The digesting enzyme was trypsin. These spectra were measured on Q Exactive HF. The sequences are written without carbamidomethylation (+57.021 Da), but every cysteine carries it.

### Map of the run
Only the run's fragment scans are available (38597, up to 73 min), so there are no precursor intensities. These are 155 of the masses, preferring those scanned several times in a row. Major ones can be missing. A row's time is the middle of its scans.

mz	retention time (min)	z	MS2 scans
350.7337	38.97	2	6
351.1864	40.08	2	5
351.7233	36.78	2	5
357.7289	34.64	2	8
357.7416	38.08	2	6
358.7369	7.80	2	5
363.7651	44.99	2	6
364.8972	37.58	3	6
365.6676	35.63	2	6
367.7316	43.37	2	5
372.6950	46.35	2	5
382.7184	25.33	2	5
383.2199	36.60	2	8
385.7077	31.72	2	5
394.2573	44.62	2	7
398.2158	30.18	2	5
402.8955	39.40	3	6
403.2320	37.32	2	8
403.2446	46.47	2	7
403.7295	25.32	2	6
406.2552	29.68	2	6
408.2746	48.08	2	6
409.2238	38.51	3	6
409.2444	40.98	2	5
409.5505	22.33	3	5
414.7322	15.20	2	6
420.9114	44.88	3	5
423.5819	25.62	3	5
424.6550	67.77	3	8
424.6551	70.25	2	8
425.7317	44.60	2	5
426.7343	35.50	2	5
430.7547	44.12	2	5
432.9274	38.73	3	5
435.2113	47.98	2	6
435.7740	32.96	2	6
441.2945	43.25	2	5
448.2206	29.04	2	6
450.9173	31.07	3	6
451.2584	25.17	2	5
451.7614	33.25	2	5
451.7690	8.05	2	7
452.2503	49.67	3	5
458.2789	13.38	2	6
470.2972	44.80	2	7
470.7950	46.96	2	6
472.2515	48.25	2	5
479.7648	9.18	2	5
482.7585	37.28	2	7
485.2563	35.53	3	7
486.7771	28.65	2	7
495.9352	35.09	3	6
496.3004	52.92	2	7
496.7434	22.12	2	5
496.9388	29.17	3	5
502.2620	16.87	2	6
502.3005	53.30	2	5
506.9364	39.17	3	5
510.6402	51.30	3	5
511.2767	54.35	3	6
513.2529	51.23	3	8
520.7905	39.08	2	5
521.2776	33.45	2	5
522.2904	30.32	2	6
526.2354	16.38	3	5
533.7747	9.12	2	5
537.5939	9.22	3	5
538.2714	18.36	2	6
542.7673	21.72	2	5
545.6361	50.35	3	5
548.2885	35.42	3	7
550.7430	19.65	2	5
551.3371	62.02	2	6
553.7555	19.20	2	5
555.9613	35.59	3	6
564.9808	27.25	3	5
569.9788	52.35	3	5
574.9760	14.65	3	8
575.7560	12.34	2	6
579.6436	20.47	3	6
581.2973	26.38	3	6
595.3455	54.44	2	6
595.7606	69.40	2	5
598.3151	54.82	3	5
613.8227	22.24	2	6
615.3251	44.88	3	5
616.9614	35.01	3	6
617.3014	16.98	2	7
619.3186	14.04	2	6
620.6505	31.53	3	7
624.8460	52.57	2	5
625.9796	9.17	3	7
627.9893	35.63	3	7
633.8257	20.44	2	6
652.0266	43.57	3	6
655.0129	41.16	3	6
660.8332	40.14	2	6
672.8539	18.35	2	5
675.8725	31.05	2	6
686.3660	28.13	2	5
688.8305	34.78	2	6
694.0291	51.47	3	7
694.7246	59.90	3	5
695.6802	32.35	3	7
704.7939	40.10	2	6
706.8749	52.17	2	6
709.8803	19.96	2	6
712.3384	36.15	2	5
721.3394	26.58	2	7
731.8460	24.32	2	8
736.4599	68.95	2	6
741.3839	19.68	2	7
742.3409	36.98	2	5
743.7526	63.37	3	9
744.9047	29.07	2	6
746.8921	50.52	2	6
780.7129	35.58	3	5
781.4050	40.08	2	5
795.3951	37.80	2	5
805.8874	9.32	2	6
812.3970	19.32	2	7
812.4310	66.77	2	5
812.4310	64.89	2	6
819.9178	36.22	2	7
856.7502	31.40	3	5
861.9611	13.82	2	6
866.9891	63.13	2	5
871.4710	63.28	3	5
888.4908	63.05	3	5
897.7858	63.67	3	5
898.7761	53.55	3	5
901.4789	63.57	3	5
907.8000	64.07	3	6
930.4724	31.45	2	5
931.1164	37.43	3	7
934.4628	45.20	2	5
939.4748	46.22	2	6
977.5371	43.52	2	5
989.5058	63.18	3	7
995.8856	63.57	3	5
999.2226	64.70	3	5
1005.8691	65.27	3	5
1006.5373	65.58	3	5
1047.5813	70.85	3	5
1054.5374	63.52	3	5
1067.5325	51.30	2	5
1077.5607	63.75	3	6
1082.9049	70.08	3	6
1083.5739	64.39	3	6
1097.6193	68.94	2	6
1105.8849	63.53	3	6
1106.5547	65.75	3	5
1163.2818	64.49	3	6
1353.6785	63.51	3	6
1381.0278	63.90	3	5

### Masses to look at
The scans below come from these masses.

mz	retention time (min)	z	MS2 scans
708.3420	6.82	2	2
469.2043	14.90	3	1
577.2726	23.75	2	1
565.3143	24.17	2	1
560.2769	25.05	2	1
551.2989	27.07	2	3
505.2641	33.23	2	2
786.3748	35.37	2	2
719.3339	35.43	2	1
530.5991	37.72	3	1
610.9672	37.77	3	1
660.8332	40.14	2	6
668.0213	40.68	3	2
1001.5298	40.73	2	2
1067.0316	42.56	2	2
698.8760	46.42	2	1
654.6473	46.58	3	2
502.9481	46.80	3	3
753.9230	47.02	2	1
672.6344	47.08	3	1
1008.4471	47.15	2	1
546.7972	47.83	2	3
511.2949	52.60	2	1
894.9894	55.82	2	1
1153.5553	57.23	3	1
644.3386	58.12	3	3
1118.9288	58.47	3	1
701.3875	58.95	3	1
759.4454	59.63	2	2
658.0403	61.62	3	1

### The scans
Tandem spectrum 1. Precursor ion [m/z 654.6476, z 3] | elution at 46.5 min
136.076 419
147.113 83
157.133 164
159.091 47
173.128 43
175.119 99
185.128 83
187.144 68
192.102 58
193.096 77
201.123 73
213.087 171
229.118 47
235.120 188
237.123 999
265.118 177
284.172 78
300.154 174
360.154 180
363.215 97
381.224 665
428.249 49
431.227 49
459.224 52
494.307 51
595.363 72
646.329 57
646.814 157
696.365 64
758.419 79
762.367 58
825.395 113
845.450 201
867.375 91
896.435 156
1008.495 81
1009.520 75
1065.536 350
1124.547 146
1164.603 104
Top candidate: TYSSPDFVGYSYTIPHK 0.99
Matched peaks: [(147.113, "y1"), (284.172, "y2"), (381.224, "y3"), (494.307, "y4"), (595.363, "y5"), (758.419, "y6"), (845.450, "y7"), (1065.536, "y9"), (1164.603, "y10"), (265.118, "b2"), (363.215, "y3-H2O"), (237.123, "a2"), (213.087, "internal PD"), (235.120, "internal PH"), (360.154, "internal PDF"), (459.224, "internal PDFV"), (136.076, "immonium Y")]

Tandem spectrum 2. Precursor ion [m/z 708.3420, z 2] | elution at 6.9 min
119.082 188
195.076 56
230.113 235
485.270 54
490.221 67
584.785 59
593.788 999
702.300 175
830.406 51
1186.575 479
Top candidate: TQPGTTKPDEGD(+14.02)R 0.25 / TQPGTTKPDE(+14.02)GDR 0.10
The fragments leave the site open.
Matched peaks (best match): [(490.221, "y4"), (702.300, "y6"), (830.406, "y7"), (1186.575, "y11"), (593.788, "y11 2+"), (230.113, "b2"), (584.785, "y11-H2O 2+"), (485.270, "internal PGTTK")]

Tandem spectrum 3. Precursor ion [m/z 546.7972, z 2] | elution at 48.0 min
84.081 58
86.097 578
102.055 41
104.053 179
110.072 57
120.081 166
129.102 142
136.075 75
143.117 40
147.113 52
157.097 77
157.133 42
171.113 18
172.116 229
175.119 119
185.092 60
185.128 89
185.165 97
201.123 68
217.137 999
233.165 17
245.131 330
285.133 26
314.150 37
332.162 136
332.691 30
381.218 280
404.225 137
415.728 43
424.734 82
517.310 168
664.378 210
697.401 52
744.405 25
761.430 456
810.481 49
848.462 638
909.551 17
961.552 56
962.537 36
Top candidate: MISPFLTQR 0.99
Matched peaks: [(175.119, "y1"), (404.225, "y3"), (517.310, "y4"), (664.378, "y5"), (332.691, "y5 2+"), (761.430, "y6"), (381.218, "y6 2+"), (848.462, "y7"), (424.734, "y7 2+"), (961.552, "y8"), (245.131, "b2"), (332.162, "b3"), (744.405, "y6-NH3"), (415.728, "y7-H2O 2+"), (314.150, "b3-H2O"), (217.137, "a2"), (157.097, "internal SP-CO"), (185.092, "internal SP"), (201.123, "internal IS"), (86.097, "immonium L/I"), (104.053, "immonium M"), (120.081, "immonium F")]

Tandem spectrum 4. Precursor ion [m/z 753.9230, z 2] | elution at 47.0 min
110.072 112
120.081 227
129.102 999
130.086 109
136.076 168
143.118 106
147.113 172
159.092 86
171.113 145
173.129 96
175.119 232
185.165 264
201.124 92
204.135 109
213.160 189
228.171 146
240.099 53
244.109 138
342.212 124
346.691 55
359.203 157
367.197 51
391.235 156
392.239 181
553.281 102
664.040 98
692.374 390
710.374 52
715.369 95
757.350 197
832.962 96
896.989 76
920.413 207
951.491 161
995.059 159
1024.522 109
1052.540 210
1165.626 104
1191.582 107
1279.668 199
Top candidate: VKNITGLVEWYGK 0.80 / VKNLTGLVEWYGK 0.15
I/L variants: identical fragment masses.
Matched peaks (best match): [(147.113, "y1"), (204.135, "y2"), (367.197, "y3"), (553.281, "y4"), (951.491, "y8"), (1052.540, "y9"), (1165.626, "y10"), (1279.668, "y11"), (228.171, "b2"), (342.212, "b3"), (129.102, "y1-H2O"), (130.086, "y1-NH3"), (136.076, "immonium Y"), (159.092, "immonium W")]

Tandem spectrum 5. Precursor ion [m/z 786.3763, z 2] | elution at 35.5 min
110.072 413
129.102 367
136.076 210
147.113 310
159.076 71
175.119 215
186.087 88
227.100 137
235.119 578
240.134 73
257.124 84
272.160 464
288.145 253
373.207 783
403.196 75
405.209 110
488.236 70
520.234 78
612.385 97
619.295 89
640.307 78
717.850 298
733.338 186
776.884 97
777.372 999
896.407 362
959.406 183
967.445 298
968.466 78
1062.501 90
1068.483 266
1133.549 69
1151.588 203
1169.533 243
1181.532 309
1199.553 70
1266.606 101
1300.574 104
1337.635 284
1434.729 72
Top candidate: SALMTTAYNVDNSGK 0.90
Matched peaks: [(147.113, "y1"), (405.209, "y4"), (520.234, "y5"), (619.295, "y6"), (733.338, "y7"), (896.407, "y8"), (967.445, "y9"), (1068.483, "y10"), (1169.533, "y11"), (1300.574, "y12"), (159.076, "b2"), (272.160, "b3"), (403.196, "b4"), (129.102, "y1-H2O"), (777.372, "p-H2O 2+"), (136.076, "immonium Y")]

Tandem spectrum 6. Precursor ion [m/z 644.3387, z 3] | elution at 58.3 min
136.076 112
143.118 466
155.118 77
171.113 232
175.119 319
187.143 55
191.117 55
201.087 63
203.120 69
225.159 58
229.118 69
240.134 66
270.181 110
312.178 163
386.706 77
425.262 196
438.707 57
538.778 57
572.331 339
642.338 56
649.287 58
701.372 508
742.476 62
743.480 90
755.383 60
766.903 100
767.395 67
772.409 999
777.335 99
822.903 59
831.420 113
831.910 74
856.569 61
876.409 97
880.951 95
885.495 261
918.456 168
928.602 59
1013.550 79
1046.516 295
Top candidate: GLVEKDFEQIAEFLHR 0.99
Matched peaks: [(175.119, "y1"), (312.178, "y2"), (425.262, "y3"), (572.331, "y4"), (701.372, "y5"), (772.409, "y6"), (386.706, "y6 2+"), (885.495, "y7"), (1013.550, "y8"), (766.903, "y12 2+"), (831.420, "y13 2+"), (880.951, "y14 2+"), (171.113, "b2"), (270.181, "b3"), (918.456, "b8"), (1046.516, "b9"), (755.383, "y6-NH3"), (822.903, "y13-NH3 2+"), (143.118, "a2"), (201.087, "internal AE"), (229.118, "internal VE")]

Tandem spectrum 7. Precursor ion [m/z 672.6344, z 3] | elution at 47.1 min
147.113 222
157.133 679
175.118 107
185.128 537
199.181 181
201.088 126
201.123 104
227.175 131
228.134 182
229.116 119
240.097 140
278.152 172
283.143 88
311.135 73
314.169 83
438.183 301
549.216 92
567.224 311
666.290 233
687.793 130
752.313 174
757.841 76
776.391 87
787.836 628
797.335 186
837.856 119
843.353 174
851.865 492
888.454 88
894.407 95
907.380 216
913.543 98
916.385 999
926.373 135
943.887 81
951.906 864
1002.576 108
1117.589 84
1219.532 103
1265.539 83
Top candidate: LAEQAERYEEMVECMK 0.99
Matched peaks: [(147.113, "y1"), (278.152, "y2"), (438.183, "y3"), (567.224, "y4"), (666.290, "y5"), (797.335, "y6"), (926.373, "y7"), (687.793, "y10 2+"), (752.313, "y11 2+"), (787.836, "y12 2+"), (851.865, "y13 2+"), (916.385, "y14 2+"), (951.906, "y15 2+"), (185.128, "b2"), (314.169, "b3"), (549.216, "y4-H2O"), (843.353, "y13-NH3 2+"), (907.380, "y14-H2O 2+"), (157.133, "a2"), (201.088, "internal AE")]

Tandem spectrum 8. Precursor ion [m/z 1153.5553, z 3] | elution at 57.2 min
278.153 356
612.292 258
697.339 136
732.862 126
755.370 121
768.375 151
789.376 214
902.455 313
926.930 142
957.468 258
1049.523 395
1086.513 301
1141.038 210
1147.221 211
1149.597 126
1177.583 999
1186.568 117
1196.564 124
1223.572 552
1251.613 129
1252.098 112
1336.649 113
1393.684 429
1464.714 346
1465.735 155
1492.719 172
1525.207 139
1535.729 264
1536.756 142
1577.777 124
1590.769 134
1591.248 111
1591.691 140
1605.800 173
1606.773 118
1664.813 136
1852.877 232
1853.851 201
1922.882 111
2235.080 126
Top candidate: FRCPEVLFQPSMIGMEAAGIHETTYNSIMK selected as M+1 0.99
Matched peaks: [(278.153, "y2"), (755.370, "y6"), (957.468, "y8"), (1086.513, "y9"), (1223.572, "y10"), (612.292, "y10 2+"), (1336.649, "y11"), (1393.684, "y12"), (697.339, "y12 2+"), (1464.714, "y13"), (732.862, "y13 2+"), (1535.729, "y14"), (768.375, "y14 2+"), (1664.813, "y15"), (1852.877, "y17"), (926.930, "y17 2+"), (1141.038, "y21 2+"), (789.376, "b6"), (902.455, "b7"), (1049.523, "b8"), (1177.583, "b9"), (1492.719, "b12"), (1605.800, "b13"), (1922.882, "b16"), (2235.080, "b20"), (1186.568, "b21 2+"), (1590.769, "b28 2+"), (1196.564, "y22-NH3 2+"), (1525.207, "b27-H2O 2+"), (1147.221, "p-H2O 3+")]

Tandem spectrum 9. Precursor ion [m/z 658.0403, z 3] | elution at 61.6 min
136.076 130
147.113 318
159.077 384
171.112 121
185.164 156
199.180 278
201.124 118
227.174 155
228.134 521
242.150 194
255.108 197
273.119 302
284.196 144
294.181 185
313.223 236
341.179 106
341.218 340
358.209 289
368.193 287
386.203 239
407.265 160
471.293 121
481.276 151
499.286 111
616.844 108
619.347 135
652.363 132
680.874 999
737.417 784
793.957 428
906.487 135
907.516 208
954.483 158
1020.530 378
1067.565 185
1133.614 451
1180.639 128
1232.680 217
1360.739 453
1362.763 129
Top candidate: SAGGLLIGAVLNMRPDLFK 0.99
Matched peaks: [(147.113, "y1"), (294.181, "y2"), (407.265, "y3"), (619.347, "y5"), (906.487, "y7"), (1020.530, "y8"), (1133.614, "y9"), (1232.680, "y10"), (616.844, "y10 2+"), (652.363, "y11 2+"), (1360.739, "y12"), (680.874, "y12 2+"), (737.417, "y13 2+"), (793.957, "y14 2+"), (907.516, "y17 2+"), (159.077, "b2"), (273.119, "b4"), (386.203, "b5"), (499.286, "b6"), (255.108, "b4-H2O"), (368.193, "b5-H2O"), (481.276, "b6-H2O"), (1180.639, "b13-NH3"), (358.209, "a5"), (471.293, "a6"), (171.112, "internal GL"), (199.180, "internal LL-CO"), (227.174, "internal LL"), (228.134, "internal LN"), (242.150, "internal IGA"), (284.196, "internal GLL"), (341.218, "internal GGLL")]

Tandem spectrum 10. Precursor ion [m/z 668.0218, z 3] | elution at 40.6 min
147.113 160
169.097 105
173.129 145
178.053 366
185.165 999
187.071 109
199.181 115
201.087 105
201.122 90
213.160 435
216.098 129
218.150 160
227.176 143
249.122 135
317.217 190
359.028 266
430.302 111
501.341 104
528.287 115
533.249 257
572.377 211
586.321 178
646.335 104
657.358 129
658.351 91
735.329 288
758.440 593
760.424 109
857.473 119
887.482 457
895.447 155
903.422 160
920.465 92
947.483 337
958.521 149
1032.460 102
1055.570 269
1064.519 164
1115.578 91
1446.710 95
Top candidate: LVSQKFEDPAEGEAALVAK 0.99
Matched peaks: [(147.113, "y1"), (218.150, "y2"), (317.217, "y3"), (430.302, "y4"), (501.341, "y5"), (572.377, "y6"), (758.440, "y8"), (887.482, "y9"), (958.521, "y10"), (1055.570, "y11"), (528.287, "y11 2+"), (1446.710, "y14"), (895.447, "y17 2+"), (213.160, "b2"), (947.483, "b8"), (1115.578, "b10"), (201.122, "y2-NH3"), (185.165, "a2"), (169.097, "internal PA"), (187.071, "internal EG"), (201.087, "internal AE"), (216.098, "internal SQ")]

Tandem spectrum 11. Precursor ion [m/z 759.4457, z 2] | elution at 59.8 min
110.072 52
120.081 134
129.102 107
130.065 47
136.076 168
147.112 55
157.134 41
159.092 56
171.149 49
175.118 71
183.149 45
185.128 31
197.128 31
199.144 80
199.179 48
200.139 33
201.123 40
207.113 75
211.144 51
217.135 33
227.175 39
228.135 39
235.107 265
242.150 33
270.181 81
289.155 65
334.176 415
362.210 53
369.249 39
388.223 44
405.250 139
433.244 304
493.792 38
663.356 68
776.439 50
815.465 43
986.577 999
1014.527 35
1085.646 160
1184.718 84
Top candidate: YAVVVPLIGVQGFR 0.99
Matched peaks: [(175.118, "y1"), (663.356, "y6"), (776.439, "y7"), (986.577, "y9"), (493.792, "y9 2+"), (1085.646, "y10"), (1184.718, "y11"), (235.107, "b2"), (334.176, "b3"), (433.244, "b4"), (207.113, "a2"), (405.250, "a4"), (171.149, "internal VV-CO"), (183.149, "internal PL-CO"), (197.128, "internal VP"), (199.144, "internal VV"), (199.179, "internal LI-CO"), (200.139, "internal VQ-CO"), (211.144, "internal PL"), (227.175, "internal LI"), (228.135, "internal VQ"), (270.181, "internal AVV"), (369.249, "internal AVVV"), (120.081, "immonium F"), (136.076, "immonium Y")]

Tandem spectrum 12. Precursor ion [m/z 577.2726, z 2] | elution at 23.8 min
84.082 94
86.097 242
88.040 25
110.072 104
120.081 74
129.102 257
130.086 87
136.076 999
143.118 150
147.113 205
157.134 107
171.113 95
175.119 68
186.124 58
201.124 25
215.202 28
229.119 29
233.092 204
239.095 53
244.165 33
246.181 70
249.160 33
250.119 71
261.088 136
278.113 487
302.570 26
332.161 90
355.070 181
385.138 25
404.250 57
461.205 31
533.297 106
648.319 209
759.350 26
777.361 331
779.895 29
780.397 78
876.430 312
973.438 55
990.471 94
Top candidate: YNVEDESAVK 0.99
Matched peaks: [(147.113, "y1"), (246.181, "y2"), (404.250, "y4"), (533.297, "y5"), (648.319, "y6"), (777.361, "y7"), (876.430, "y8"), (990.471, "y9"), (278.113, "b2"), (129.102, "y1-H2O"), (130.086, "y1-NH3"), (759.350, "y7-H2O"), (973.438, "y9-NH3"), (261.088, "b2-NH3"), (250.119, "a2"), (143.118, "internal AV-CO"), (171.113, "internal AV"), (201.124, "internal VE-CO"), (229.119, "internal VE"), (84.082, "immonium K-NH3"), (88.040, "immonium D"), (136.076, "immonium Y")]

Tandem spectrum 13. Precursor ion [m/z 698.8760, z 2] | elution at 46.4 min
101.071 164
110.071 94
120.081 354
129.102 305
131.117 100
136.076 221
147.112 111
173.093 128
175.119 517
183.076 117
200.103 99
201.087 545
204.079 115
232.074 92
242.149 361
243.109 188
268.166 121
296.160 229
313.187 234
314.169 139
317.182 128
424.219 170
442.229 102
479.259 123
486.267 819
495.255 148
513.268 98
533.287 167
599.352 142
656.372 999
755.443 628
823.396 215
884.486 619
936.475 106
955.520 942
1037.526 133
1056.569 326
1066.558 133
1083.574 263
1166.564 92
Top candidate: EALQAEVGLPVDR 0.99
Matched peaks: [(175.119, "y1"), (486.267, "y4"), (599.352, "y5"), (656.372, "y6"), (755.443, "y7"), (884.486, "y8"), (955.520, "y9"), (1083.574, "y10"), (201.087, "b2"), (314.169, "b3"), (442.229, "b4"), (513.268, "b5"), (1066.558, "y10-NH3"), (533.287, "y10-H2O 2+"), (183.076, "b2-H2O"), (296.160, "b3-H2O"), (424.219, "b4-H2O"), (495.255, "b5-H2O"), (173.093, "a2"), (200.103, "internal QA"), (242.149, "internal LQ"), (268.166, "internal GLP"), (313.187, "internal ALQ"), (101.071, "immonium Q")]

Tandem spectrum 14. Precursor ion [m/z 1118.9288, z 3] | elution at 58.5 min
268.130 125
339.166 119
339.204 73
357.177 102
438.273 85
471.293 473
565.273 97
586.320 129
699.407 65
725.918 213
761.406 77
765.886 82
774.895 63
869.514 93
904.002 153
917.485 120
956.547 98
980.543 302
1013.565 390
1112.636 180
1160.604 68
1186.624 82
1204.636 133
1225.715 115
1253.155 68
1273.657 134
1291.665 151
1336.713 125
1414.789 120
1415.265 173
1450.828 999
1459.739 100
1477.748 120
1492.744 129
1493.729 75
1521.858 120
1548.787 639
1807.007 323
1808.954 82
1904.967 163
Top candidate: IDQAHPVGVTSVSWAPSMAPGALVGGGLLDPVQK 0.90
Matched peaks: [(471.293, "y4"), (586.320, "y5"), (699.407, "y6"), (869.514, "y8"), (1807.007, "y19"), (904.002, "y19 2+"), (357.177, "b3"), (565.273, "b5"), (761.406, "b7"), (917.485, "b9"), (1204.636, "b12"), (1291.665, "b13"), (1477.748, "b14"), (1548.787, "b15"), (774.895, "b15 2+"), (1186.624, "b24 2+"), (1160.604, "y24-NH3 2+"), (339.166, "b3-H2O"), (1273.657, "b13-H2O"), (1459.739, "b14-H2O"), (765.886, "b15-H2O 2+"), (339.204, "internal PGAL"), (438.273, "internal PGALV")]

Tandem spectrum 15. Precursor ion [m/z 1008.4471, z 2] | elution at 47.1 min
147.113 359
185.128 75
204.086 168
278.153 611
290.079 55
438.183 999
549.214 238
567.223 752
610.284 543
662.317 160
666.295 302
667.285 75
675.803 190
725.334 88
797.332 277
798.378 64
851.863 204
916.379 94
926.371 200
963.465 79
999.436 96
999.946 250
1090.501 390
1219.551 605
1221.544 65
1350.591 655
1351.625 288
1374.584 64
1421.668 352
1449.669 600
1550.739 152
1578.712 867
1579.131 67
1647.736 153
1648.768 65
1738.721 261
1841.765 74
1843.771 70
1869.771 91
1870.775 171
Same neutral mass as scan 7, in a different charge state and at about the same time. Recurring here: scan 7's y2, y3, y4, y5, y6, y7, y13 2+ and y14 2+.
Top candidate: LAEQAERYEEMVECMK 0.99
Matched peaks: [(147.113, "y1"), (278.153, "y2"), (438.183, "y3"), (567.223, "y4"), (666.295, "y5"), (797.332, "y6"), (926.371, "y7"), (1374.584, "y10"), (851.863, "y13 2+"), (916.379, "y14 2+"), (185.128, "b2"), (1090.501, "b9"), (1219.551, "b10"), (610.284, "b10 2+"), (1350.591, "b11"), (675.803, "b11 2+"), (1449.669, "b12"), (725.334, "b12 2+"), (1578.712, "b13"), (1738.721, "b14"), (1869.771, "b15"), (549.214, "y4-H2O"), (667.285, "b11-NH3 2+"), (1421.668, "a12"), (999.436, "p-H2O 2+"), (999.946, "p-NH3 2+"), (290.079, "internal EC"), (1870.775, "b15 isotope")]

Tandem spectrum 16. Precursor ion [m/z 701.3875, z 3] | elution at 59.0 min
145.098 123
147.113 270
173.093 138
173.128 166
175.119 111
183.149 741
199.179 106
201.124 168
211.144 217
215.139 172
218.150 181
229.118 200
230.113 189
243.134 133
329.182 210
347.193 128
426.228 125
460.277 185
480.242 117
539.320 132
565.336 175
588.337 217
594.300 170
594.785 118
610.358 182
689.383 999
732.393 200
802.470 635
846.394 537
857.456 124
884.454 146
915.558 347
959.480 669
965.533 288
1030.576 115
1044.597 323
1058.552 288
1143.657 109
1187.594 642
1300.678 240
Top candidate: ATSETRAEIVELITQLEAK 0.90
Matched peaks: [(147.113, "y1"), (218.150, "y2"), (347.193, "y3"), (460.277, "y4"), (588.337, "y5"), (689.383, "y6"), (802.470, "y7"), (915.558, "y8"), (1044.597, "y9"), (1143.657, "y10"), (965.533, "y17 2+"), (173.093, "b2"), (846.394, "b8"), (959.480, "b9"), (480.242, "b9 2+"), (1058.552, "b10"), (1187.594, "b11"), (594.300, "b11 2+"), (1300.678, "b12"), (201.124, "y2-NH3"), (329.182, "y3-H2O"), (145.098, "a2"), (215.139, "internal IT"), (229.118, "internal VE"), (230.113, "internal TQ"), (243.134, "internal EI")]

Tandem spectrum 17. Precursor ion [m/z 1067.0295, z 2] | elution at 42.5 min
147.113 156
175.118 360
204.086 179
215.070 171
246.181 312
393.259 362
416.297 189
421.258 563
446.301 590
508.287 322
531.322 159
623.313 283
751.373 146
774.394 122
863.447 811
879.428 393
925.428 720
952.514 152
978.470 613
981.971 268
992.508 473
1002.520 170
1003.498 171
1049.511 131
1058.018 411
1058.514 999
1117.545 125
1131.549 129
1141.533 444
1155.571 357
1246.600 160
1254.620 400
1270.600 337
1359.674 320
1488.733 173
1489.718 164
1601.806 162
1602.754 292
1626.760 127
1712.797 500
Top candidate: KGMSQLELEDEVQDDLKR 0.99
Matched peaks: [(175.118, "y1"), (416.297, "y3"), (531.322, "y4"), (1002.520, "y8"), (1117.545, "y9"), (1246.600, "y10"), (1359.674, "y11"), (1488.733, "y12"), (1601.806, "y13"), (774.394, "b7"), (1131.549, "b10"), (1602.754, "b14"), (1058.018, "p-H2O 2+"), (1058.514, "p-NH3 2+")]

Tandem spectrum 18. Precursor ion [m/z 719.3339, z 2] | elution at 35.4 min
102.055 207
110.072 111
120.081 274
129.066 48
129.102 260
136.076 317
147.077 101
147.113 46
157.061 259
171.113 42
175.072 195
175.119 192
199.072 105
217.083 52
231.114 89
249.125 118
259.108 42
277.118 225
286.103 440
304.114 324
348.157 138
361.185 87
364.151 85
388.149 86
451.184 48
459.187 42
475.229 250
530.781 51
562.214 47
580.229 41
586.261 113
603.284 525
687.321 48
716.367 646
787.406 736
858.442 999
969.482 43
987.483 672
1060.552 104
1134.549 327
Top candidate: SSEFEAAIQNGER 0.99
Matched peaks: [(175.119, "y1"), (361.185, "y3"), (475.229, "y4"), (603.284, "y5"), (716.367, "y6"), (787.406, "y7"), (858.442, "y8"), (987.483, "y9"), (1134.549, "y10"), (175.072, "b2"), (304.114, "b3"), (451.184, "b4"), (580.229, "b5"), (586.261, "y5-NH3"), (969.482, "y9-H2O"), (157.061, "b2-H2O"), (286.103, "b3-H2O"), (562.214, "b5-H2O"), (147.077, "a2"), (199.072, "internal SE-H2O"), (217.083, "internal SE"), (249.125, "internal EF-CO"), (259.108, "internal EF-H2O"), (277.118, "internal EF"), (348.157, "internal FEA"), (364.151, "internal SEF"), (102.055, "immonium E"), (120.081, "immonium F")]

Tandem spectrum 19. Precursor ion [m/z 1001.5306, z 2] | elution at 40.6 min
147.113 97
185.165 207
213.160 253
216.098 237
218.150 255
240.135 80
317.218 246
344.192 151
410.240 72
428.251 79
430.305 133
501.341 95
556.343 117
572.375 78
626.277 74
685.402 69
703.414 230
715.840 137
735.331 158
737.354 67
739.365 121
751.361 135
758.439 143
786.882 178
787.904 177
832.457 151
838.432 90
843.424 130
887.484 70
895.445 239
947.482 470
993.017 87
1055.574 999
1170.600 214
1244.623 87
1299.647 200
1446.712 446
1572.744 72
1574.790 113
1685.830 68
The same neutral mass as scan 10, in a different charge state and at about the same time. The peaks in common include that scan's y4, y5, y6, y8, y9, y11, y14 and y17 2+.
Top candidate: LVSQKFEDPAEGEAALVAK 0.99
Matched peaks: [(147.113, "y1"), (218.150, "y2"), (317.218, "y3"), (430.305, "y4"), (501.341, "y5"), (572.375, "y6"), (758.439, "y8"), (887.484, "y9"), (1055.574, "y11"), (1170.600, "y12"), (1299.647, "y13"), (1446.712, "y14"), (1574.790, "y15"), (787.904, "y15 2+"), (895.445, "y17 2+"), (213.160, "b2"), (428.251, "b4"), (556.343, "b5"), (703.414, "b6"), (832.457, "b7"), (947.482, "b8"), (1244.623, "b11"), (715.840, "b13 2+"), (751.361, "b14 2+"), (1572.744, "b15"), (786.882, "b15 2+"), (1685.830, "b16"), (843.424, "b16 2+"), (410.240, "b4-H2O"), (685.402, "b6-H2O"), (185.165, "a2"), (993.017, "p-NH3 2+"), (216.098, "internal SQ"), (344.192, "internal SQK")]

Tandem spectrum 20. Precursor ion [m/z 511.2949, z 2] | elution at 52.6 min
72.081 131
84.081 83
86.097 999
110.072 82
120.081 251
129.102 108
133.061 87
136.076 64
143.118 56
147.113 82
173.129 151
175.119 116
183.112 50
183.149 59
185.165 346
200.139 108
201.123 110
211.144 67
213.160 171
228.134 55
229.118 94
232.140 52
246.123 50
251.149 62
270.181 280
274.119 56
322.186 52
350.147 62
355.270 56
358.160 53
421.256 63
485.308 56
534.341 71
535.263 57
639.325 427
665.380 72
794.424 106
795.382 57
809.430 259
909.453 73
Top candidate: IVGIPFGYR 0.90
Matched peaks: [(175.119, "y1"), (639.325, "y5"), (809.430, "y7"), (213.160, "b2"), (270.181, "b3"), (185.165, "a2"), (183.149, "internal IP-CO"), (211.144, "internal IP"), (72.081, "immonium V"), (86.097, "immonium L/I"), (120.081, "immonium F"), (136.076, "immonium Y")]

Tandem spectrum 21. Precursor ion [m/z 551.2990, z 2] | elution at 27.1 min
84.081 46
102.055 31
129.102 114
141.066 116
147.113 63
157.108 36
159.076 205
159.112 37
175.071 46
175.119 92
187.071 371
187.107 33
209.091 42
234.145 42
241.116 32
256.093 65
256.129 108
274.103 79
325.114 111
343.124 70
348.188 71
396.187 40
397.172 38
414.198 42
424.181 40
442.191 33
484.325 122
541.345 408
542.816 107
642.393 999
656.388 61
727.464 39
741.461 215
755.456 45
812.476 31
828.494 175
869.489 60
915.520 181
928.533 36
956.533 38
Top candidate: GESSVTGPIVR 0.99
Matched peaks: [(175.119, "y1"), (484.325, "y4"), (541.345, "y5"), (642.393, "y6"), (741.461, "y7"), (828.494, "y8"), (915.520, "y9"), (187.071, "b2"), (274.103, "b3"), (157.108, "y1-H2O"), (256.093, "b3-H2O"), (343.124, "b4-H2O"), (442.191, "b5-H2O"), (159.076, "a2"), (159.112, "internal SV-CO"), (175.071, "internal SS"), (187.107, "internal SV"), (256.129, "internal TGP"), (102.055, "immonium E")]
Likely also present: RPFAAIVGGSK, charge 2, m/z 551.82; its peaks: y1 147.113, y2 234.145, y4 348.188, b6 656.388, b7 755.456, b8 812.476, b10 956.533

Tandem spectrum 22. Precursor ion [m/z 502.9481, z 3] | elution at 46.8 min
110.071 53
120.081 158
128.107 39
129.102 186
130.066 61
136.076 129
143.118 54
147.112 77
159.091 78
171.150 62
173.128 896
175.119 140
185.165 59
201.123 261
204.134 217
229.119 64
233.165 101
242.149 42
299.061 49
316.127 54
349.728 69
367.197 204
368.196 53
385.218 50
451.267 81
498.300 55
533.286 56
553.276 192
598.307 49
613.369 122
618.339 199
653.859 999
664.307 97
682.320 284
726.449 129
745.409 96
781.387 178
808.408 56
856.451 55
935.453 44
Top candidate: VKNITGLVEWYGK 0.80 / VKNLTGLVEWYGK 0.15
I/L variants: identical fragment masses.
Matched peaks (best match): [(147.112, "y1"), (204.134, "y2"), (367.197, "y3"), (553.276, "y4"), (682.320, "y5"), (781.387, "y6"), (613.369, "b6"), (726.449, "b7"), (129.102, "y1-H2O"), (664.307, "y5-H2O"), (136.076, "immonium Y"), (159.091, "immonium W")]

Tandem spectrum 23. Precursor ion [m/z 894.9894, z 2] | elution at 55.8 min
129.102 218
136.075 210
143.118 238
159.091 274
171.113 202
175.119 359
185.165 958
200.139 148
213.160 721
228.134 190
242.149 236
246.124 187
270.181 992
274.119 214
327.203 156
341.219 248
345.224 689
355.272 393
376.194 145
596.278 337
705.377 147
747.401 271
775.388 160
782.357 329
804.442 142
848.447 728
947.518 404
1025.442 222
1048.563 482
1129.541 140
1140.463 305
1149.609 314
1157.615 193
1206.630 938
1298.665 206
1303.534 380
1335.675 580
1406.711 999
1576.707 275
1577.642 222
Top candidate: LVGIAEGTTVTSSLDGLR 0.99
Matched peaks: [(175.119, "y1"), (345.224, "y3"), (747.401, "y7"), (848.447, "y8"), (947.518, "y9"), (1048.563, "y10"), (1149.609, "y11"), (1206.630, "y12"), (1335.675, "y13"), (1406.711, "y14"), (213.160, "b2"), (270.181, "b3"), (185.165, "a2"), (143.118, "internal GI-CO"), (171.113, "internal GI"), (242.149, "internal GIA"), (341.219, "internal VGIA")]

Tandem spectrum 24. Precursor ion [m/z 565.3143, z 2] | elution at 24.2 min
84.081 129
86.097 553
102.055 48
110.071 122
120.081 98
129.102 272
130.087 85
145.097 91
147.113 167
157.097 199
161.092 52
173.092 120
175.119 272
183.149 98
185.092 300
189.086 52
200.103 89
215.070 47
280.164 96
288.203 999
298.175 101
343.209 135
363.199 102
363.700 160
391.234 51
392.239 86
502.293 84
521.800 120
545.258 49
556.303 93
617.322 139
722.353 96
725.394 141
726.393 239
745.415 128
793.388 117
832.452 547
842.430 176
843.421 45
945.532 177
Top candidate: SPLSKDVDLR 0.99
Matched peaks: [(175.119, "y1"), (288.203, "y2"), (502.293, "y4"), (617.322, "y5"), (745.415, "y6"), (832.452, "y7"), (945.532, "y8"), (521.800, "y9 2+"), (185.092, "b2"), (298.175, "b3"), (842.430, "b8"), (280.164, "b3-H2O"), (157.097, "a2"), (556.303, "p-H2O 2+"), (84.081, "immonium K-NH3"), (86.097, "immonium L/I")]

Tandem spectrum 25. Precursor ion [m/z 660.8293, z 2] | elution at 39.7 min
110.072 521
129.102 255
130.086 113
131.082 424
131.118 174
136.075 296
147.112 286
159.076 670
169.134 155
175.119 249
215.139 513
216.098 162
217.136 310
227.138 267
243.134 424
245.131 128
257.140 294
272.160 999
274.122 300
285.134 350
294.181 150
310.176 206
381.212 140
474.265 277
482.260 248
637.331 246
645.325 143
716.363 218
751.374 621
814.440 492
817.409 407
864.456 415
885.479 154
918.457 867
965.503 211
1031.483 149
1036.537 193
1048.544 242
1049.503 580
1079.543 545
Top candidate: SALMTTAYTAYK 0.99
Matched peaks: [(147.112, "y1"), (310.176, "y2"), (381.212, "y3"), (482.260, "y4"), (645.325, "y5"), (716.363, "y6"), (817.409, "y7"), (918.457, "y8"), (1049.503, "y9"), (159.076, "b2"), (272.160, "b3"), (129.102, "y1-H2O"), (130.086, "y1-NH3"), (1031.483, "y9-H2O"), (131.082, "a2"), (217.136, "internal LM-CO"), (245.131, "internal LM"), (136.075, "immonium Y")]

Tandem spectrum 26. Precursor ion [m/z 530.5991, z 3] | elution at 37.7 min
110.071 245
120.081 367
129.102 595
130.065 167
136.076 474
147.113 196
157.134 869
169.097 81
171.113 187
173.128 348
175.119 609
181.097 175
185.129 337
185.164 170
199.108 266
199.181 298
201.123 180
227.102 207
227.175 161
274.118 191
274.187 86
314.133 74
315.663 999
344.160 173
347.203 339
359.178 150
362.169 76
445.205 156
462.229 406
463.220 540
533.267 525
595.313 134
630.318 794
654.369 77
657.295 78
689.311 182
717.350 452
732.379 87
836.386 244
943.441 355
Top candidate: ALPTYTPESPADATR 0.99
Matched peaks: [(175.119, "y1"), (347.203, "y3"), (462.229, "y4"), (533.267, "y5"), (630.318, "y6"), (315.663, "y6 2+"), (717.350, "y7"), (359.178, "y7 2+"), (943.441, "y9"), (185.129, "b2"), (445.205, "y4-NH3"), (463.220, "y9-H2O 2+"), (157.134, "a2"), (169.097, "internal PA"), (171.113, "internal PT-CO"), (181.097, "internal PT-H2O"), (199.108, "internal PT"), (227.102, "internal PE"), (314.133, "internal PES"), (344.160, "internal PTY-H2O"), (362.169, "internal PTY"), (689.311, "internal PTYTPE"), (136.076, "immonium Y")]

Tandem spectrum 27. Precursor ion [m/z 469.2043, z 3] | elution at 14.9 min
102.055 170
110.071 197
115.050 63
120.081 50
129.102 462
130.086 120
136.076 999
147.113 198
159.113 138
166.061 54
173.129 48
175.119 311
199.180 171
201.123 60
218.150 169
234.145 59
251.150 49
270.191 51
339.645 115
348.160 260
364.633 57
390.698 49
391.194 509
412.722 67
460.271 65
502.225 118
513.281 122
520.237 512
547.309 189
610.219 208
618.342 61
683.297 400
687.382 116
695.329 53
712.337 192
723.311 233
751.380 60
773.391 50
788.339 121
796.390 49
Top candidate: GGNDHEIYESER 0.99
Matched peaks: [(175.119, "y1"), (391.194, "y3"), (520.237, "y4"), (683.297, "y5"), (796.390, "y6"), (115.050, "b2"), (610.219, "b6"), (723.311, "b7"), (502.225, "y4-H2O"), (102.055, "immonium E"), (110.071, "immonium H"), (136.076, "immonium Y")]

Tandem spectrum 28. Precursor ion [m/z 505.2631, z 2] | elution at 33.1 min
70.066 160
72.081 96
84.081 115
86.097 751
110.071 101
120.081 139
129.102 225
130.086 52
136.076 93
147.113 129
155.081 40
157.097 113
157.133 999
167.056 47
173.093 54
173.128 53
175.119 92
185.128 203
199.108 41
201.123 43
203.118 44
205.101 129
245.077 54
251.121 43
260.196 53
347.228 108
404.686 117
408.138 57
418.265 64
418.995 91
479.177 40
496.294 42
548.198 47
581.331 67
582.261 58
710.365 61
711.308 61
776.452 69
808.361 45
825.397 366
Top candidate: AIDEYASLK 0.99
Matched peaks: [(147.113, "y1"), (260.196, "y2"), (347.228, "y3"), (418.265, "y4"), (581.331, "y5"), (710.365, "y6"), (825.397, "y7"), (185.128, "b2"), (129.102, "y1-H2O"), (130.086, "y1-NH3"), (201.123, "y4-NH3 2+"), (404.686, "y7-NH3 2+"), (157.133, "a2"), (245.077, "internal DE"), (408.138, "internal DEY"), (479.177, "internal DEYA"), (84.081, "immonium K-NH3"), (86.097, "immonium L/I"), (136.076, "immonium Y")]

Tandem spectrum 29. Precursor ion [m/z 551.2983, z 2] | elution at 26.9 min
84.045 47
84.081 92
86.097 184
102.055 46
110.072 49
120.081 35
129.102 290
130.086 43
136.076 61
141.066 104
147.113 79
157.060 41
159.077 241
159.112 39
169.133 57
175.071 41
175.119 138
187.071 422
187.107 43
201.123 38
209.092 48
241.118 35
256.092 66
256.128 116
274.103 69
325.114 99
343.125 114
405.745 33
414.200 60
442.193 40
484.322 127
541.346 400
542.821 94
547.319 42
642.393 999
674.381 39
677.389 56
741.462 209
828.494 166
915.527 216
The same precursor as scan 21 and at about the same time. The peaks in common include that scan's b3, y1, y4, y5, y6, y7, y8 and y9.
Top candidate: GESSVTGPIVR 0.99
Matched peaks: [(175.119, "y1"), (484.322, "y4"), (541.346, "y5"), (642.393, "y6"), (741.462, "y7"), (828.494, "y8"), (915.527, "y9"), (187.071, "b2"), (274.103, "b3"), (405.745, "y8-H2O 2+"), (256.092, "b3-H2O"), (343.125, "b4-H2O"), (442.193, "b5-H2O"), (159.077, "a2"), (157.060, "internal SS-H2O"), (159.112, "internal SV-CO"), (175.071, "internal SS"), (187.107, "internal SV"), (201.123, "internal VT"), (256.128, "internal TGP"), (84.045, "immonium E-H2O"), (86.097, "immonium L/I"), (102.055, "immonium E")]

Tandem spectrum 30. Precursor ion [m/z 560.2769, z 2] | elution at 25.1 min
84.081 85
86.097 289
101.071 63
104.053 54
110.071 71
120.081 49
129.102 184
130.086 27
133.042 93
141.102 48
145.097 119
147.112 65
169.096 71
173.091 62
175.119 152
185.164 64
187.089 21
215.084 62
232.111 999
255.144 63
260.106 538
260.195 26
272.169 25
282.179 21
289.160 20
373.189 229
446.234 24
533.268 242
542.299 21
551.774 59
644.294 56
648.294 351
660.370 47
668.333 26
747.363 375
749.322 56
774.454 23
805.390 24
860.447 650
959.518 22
Top candidate: CVLVDSSSPR 0.99
Matched peaks: [(175.119, "y1"), (272.169, "y2"), (446.234, "y4"), (533.268, "y5"), (648.294, "y6"), (747.363, "y7"), (860.447, "y8"), (959.518, "y9"), (260.106, "b2"), (373.189, "b3"), (255.144, "y2-NH3"), (133.042, "a1"), (232.111, "a2"), (86.097, "immonium L/I")]

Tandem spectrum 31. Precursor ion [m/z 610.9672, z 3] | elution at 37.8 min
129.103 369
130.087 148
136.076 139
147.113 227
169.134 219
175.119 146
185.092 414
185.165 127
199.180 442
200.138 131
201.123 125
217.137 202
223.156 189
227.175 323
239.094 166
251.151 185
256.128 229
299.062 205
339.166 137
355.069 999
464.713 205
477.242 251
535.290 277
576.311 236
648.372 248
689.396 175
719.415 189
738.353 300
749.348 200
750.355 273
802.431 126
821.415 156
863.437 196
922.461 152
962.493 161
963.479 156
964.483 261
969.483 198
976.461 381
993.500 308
Top candidate: HIGTQSGGMDQAISVMAK 0.90
Matched peaks: [(147.113, "y1"), (535.290, "y5"), (648.372, "y6"), (719.415, "y7"), (962.493, "y9"), (251.151, "b2"), (738.353, "b8"), (129.103, "y1-H2O"), (130.087, "y1-NH3"), (200.138, "y2-H2O"), (201.123, "y2-NH3"), (223.156, "a2")]

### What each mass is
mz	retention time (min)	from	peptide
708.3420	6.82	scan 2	TQPGTTKPDEGD(+14.02)R (only a guess)
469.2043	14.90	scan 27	GGNDHEIYESER
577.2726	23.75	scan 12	YNVEDESAVK
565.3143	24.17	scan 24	SPLSKDVDLR
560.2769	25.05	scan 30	CVLVDSSSPR
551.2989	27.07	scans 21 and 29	GESSVTGPIVR
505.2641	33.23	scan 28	AIDEYASLK
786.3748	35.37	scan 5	SALMTTAYNVDNSGK
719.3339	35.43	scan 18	SSEFEAAIQNGER
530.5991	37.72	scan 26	ALPTYTPESPADATR
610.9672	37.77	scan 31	HIGTQSGGMDQAISVMAK
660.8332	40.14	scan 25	SALMTTAYTAYK
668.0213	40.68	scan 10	LVSQKFEDPAEGEAALVAK
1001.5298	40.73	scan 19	LVSQKFEDPAEGEAALVAK
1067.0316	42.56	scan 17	KGMSQLELEDEVQDDLKR
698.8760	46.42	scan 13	EALQAEVGLPVDR
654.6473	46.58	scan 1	TYSSPDFVGYSYTIPHK
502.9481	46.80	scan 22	VKNITGLVEWYGK (I or L uncertain)
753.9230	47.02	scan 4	VKNITGLVEWYGK (I or L uncertain)
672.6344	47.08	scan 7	LAEQAERYEEMVECMK
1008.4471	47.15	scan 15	LAEQAERYEEMVECMK
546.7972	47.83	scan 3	MISPFLTQR
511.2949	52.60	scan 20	IVGIPFGYR
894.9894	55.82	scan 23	LVGIAEGTTVTSSLDGLR
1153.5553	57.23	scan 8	FRCPEVLFQPSMIGMEAAGIHETTYNSIMK selected as M+1
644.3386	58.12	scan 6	GLVEKDFEQIAEFLHR
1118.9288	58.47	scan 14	IDQAHPVGVTSVSWAPSMAPGALVGGGLLDPVQK
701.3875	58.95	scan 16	ATSETRAEIVELITQLEAK
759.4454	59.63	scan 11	YAVVVPLIGVQGFR
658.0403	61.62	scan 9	SAGGLLIGAVLNMRPDLFK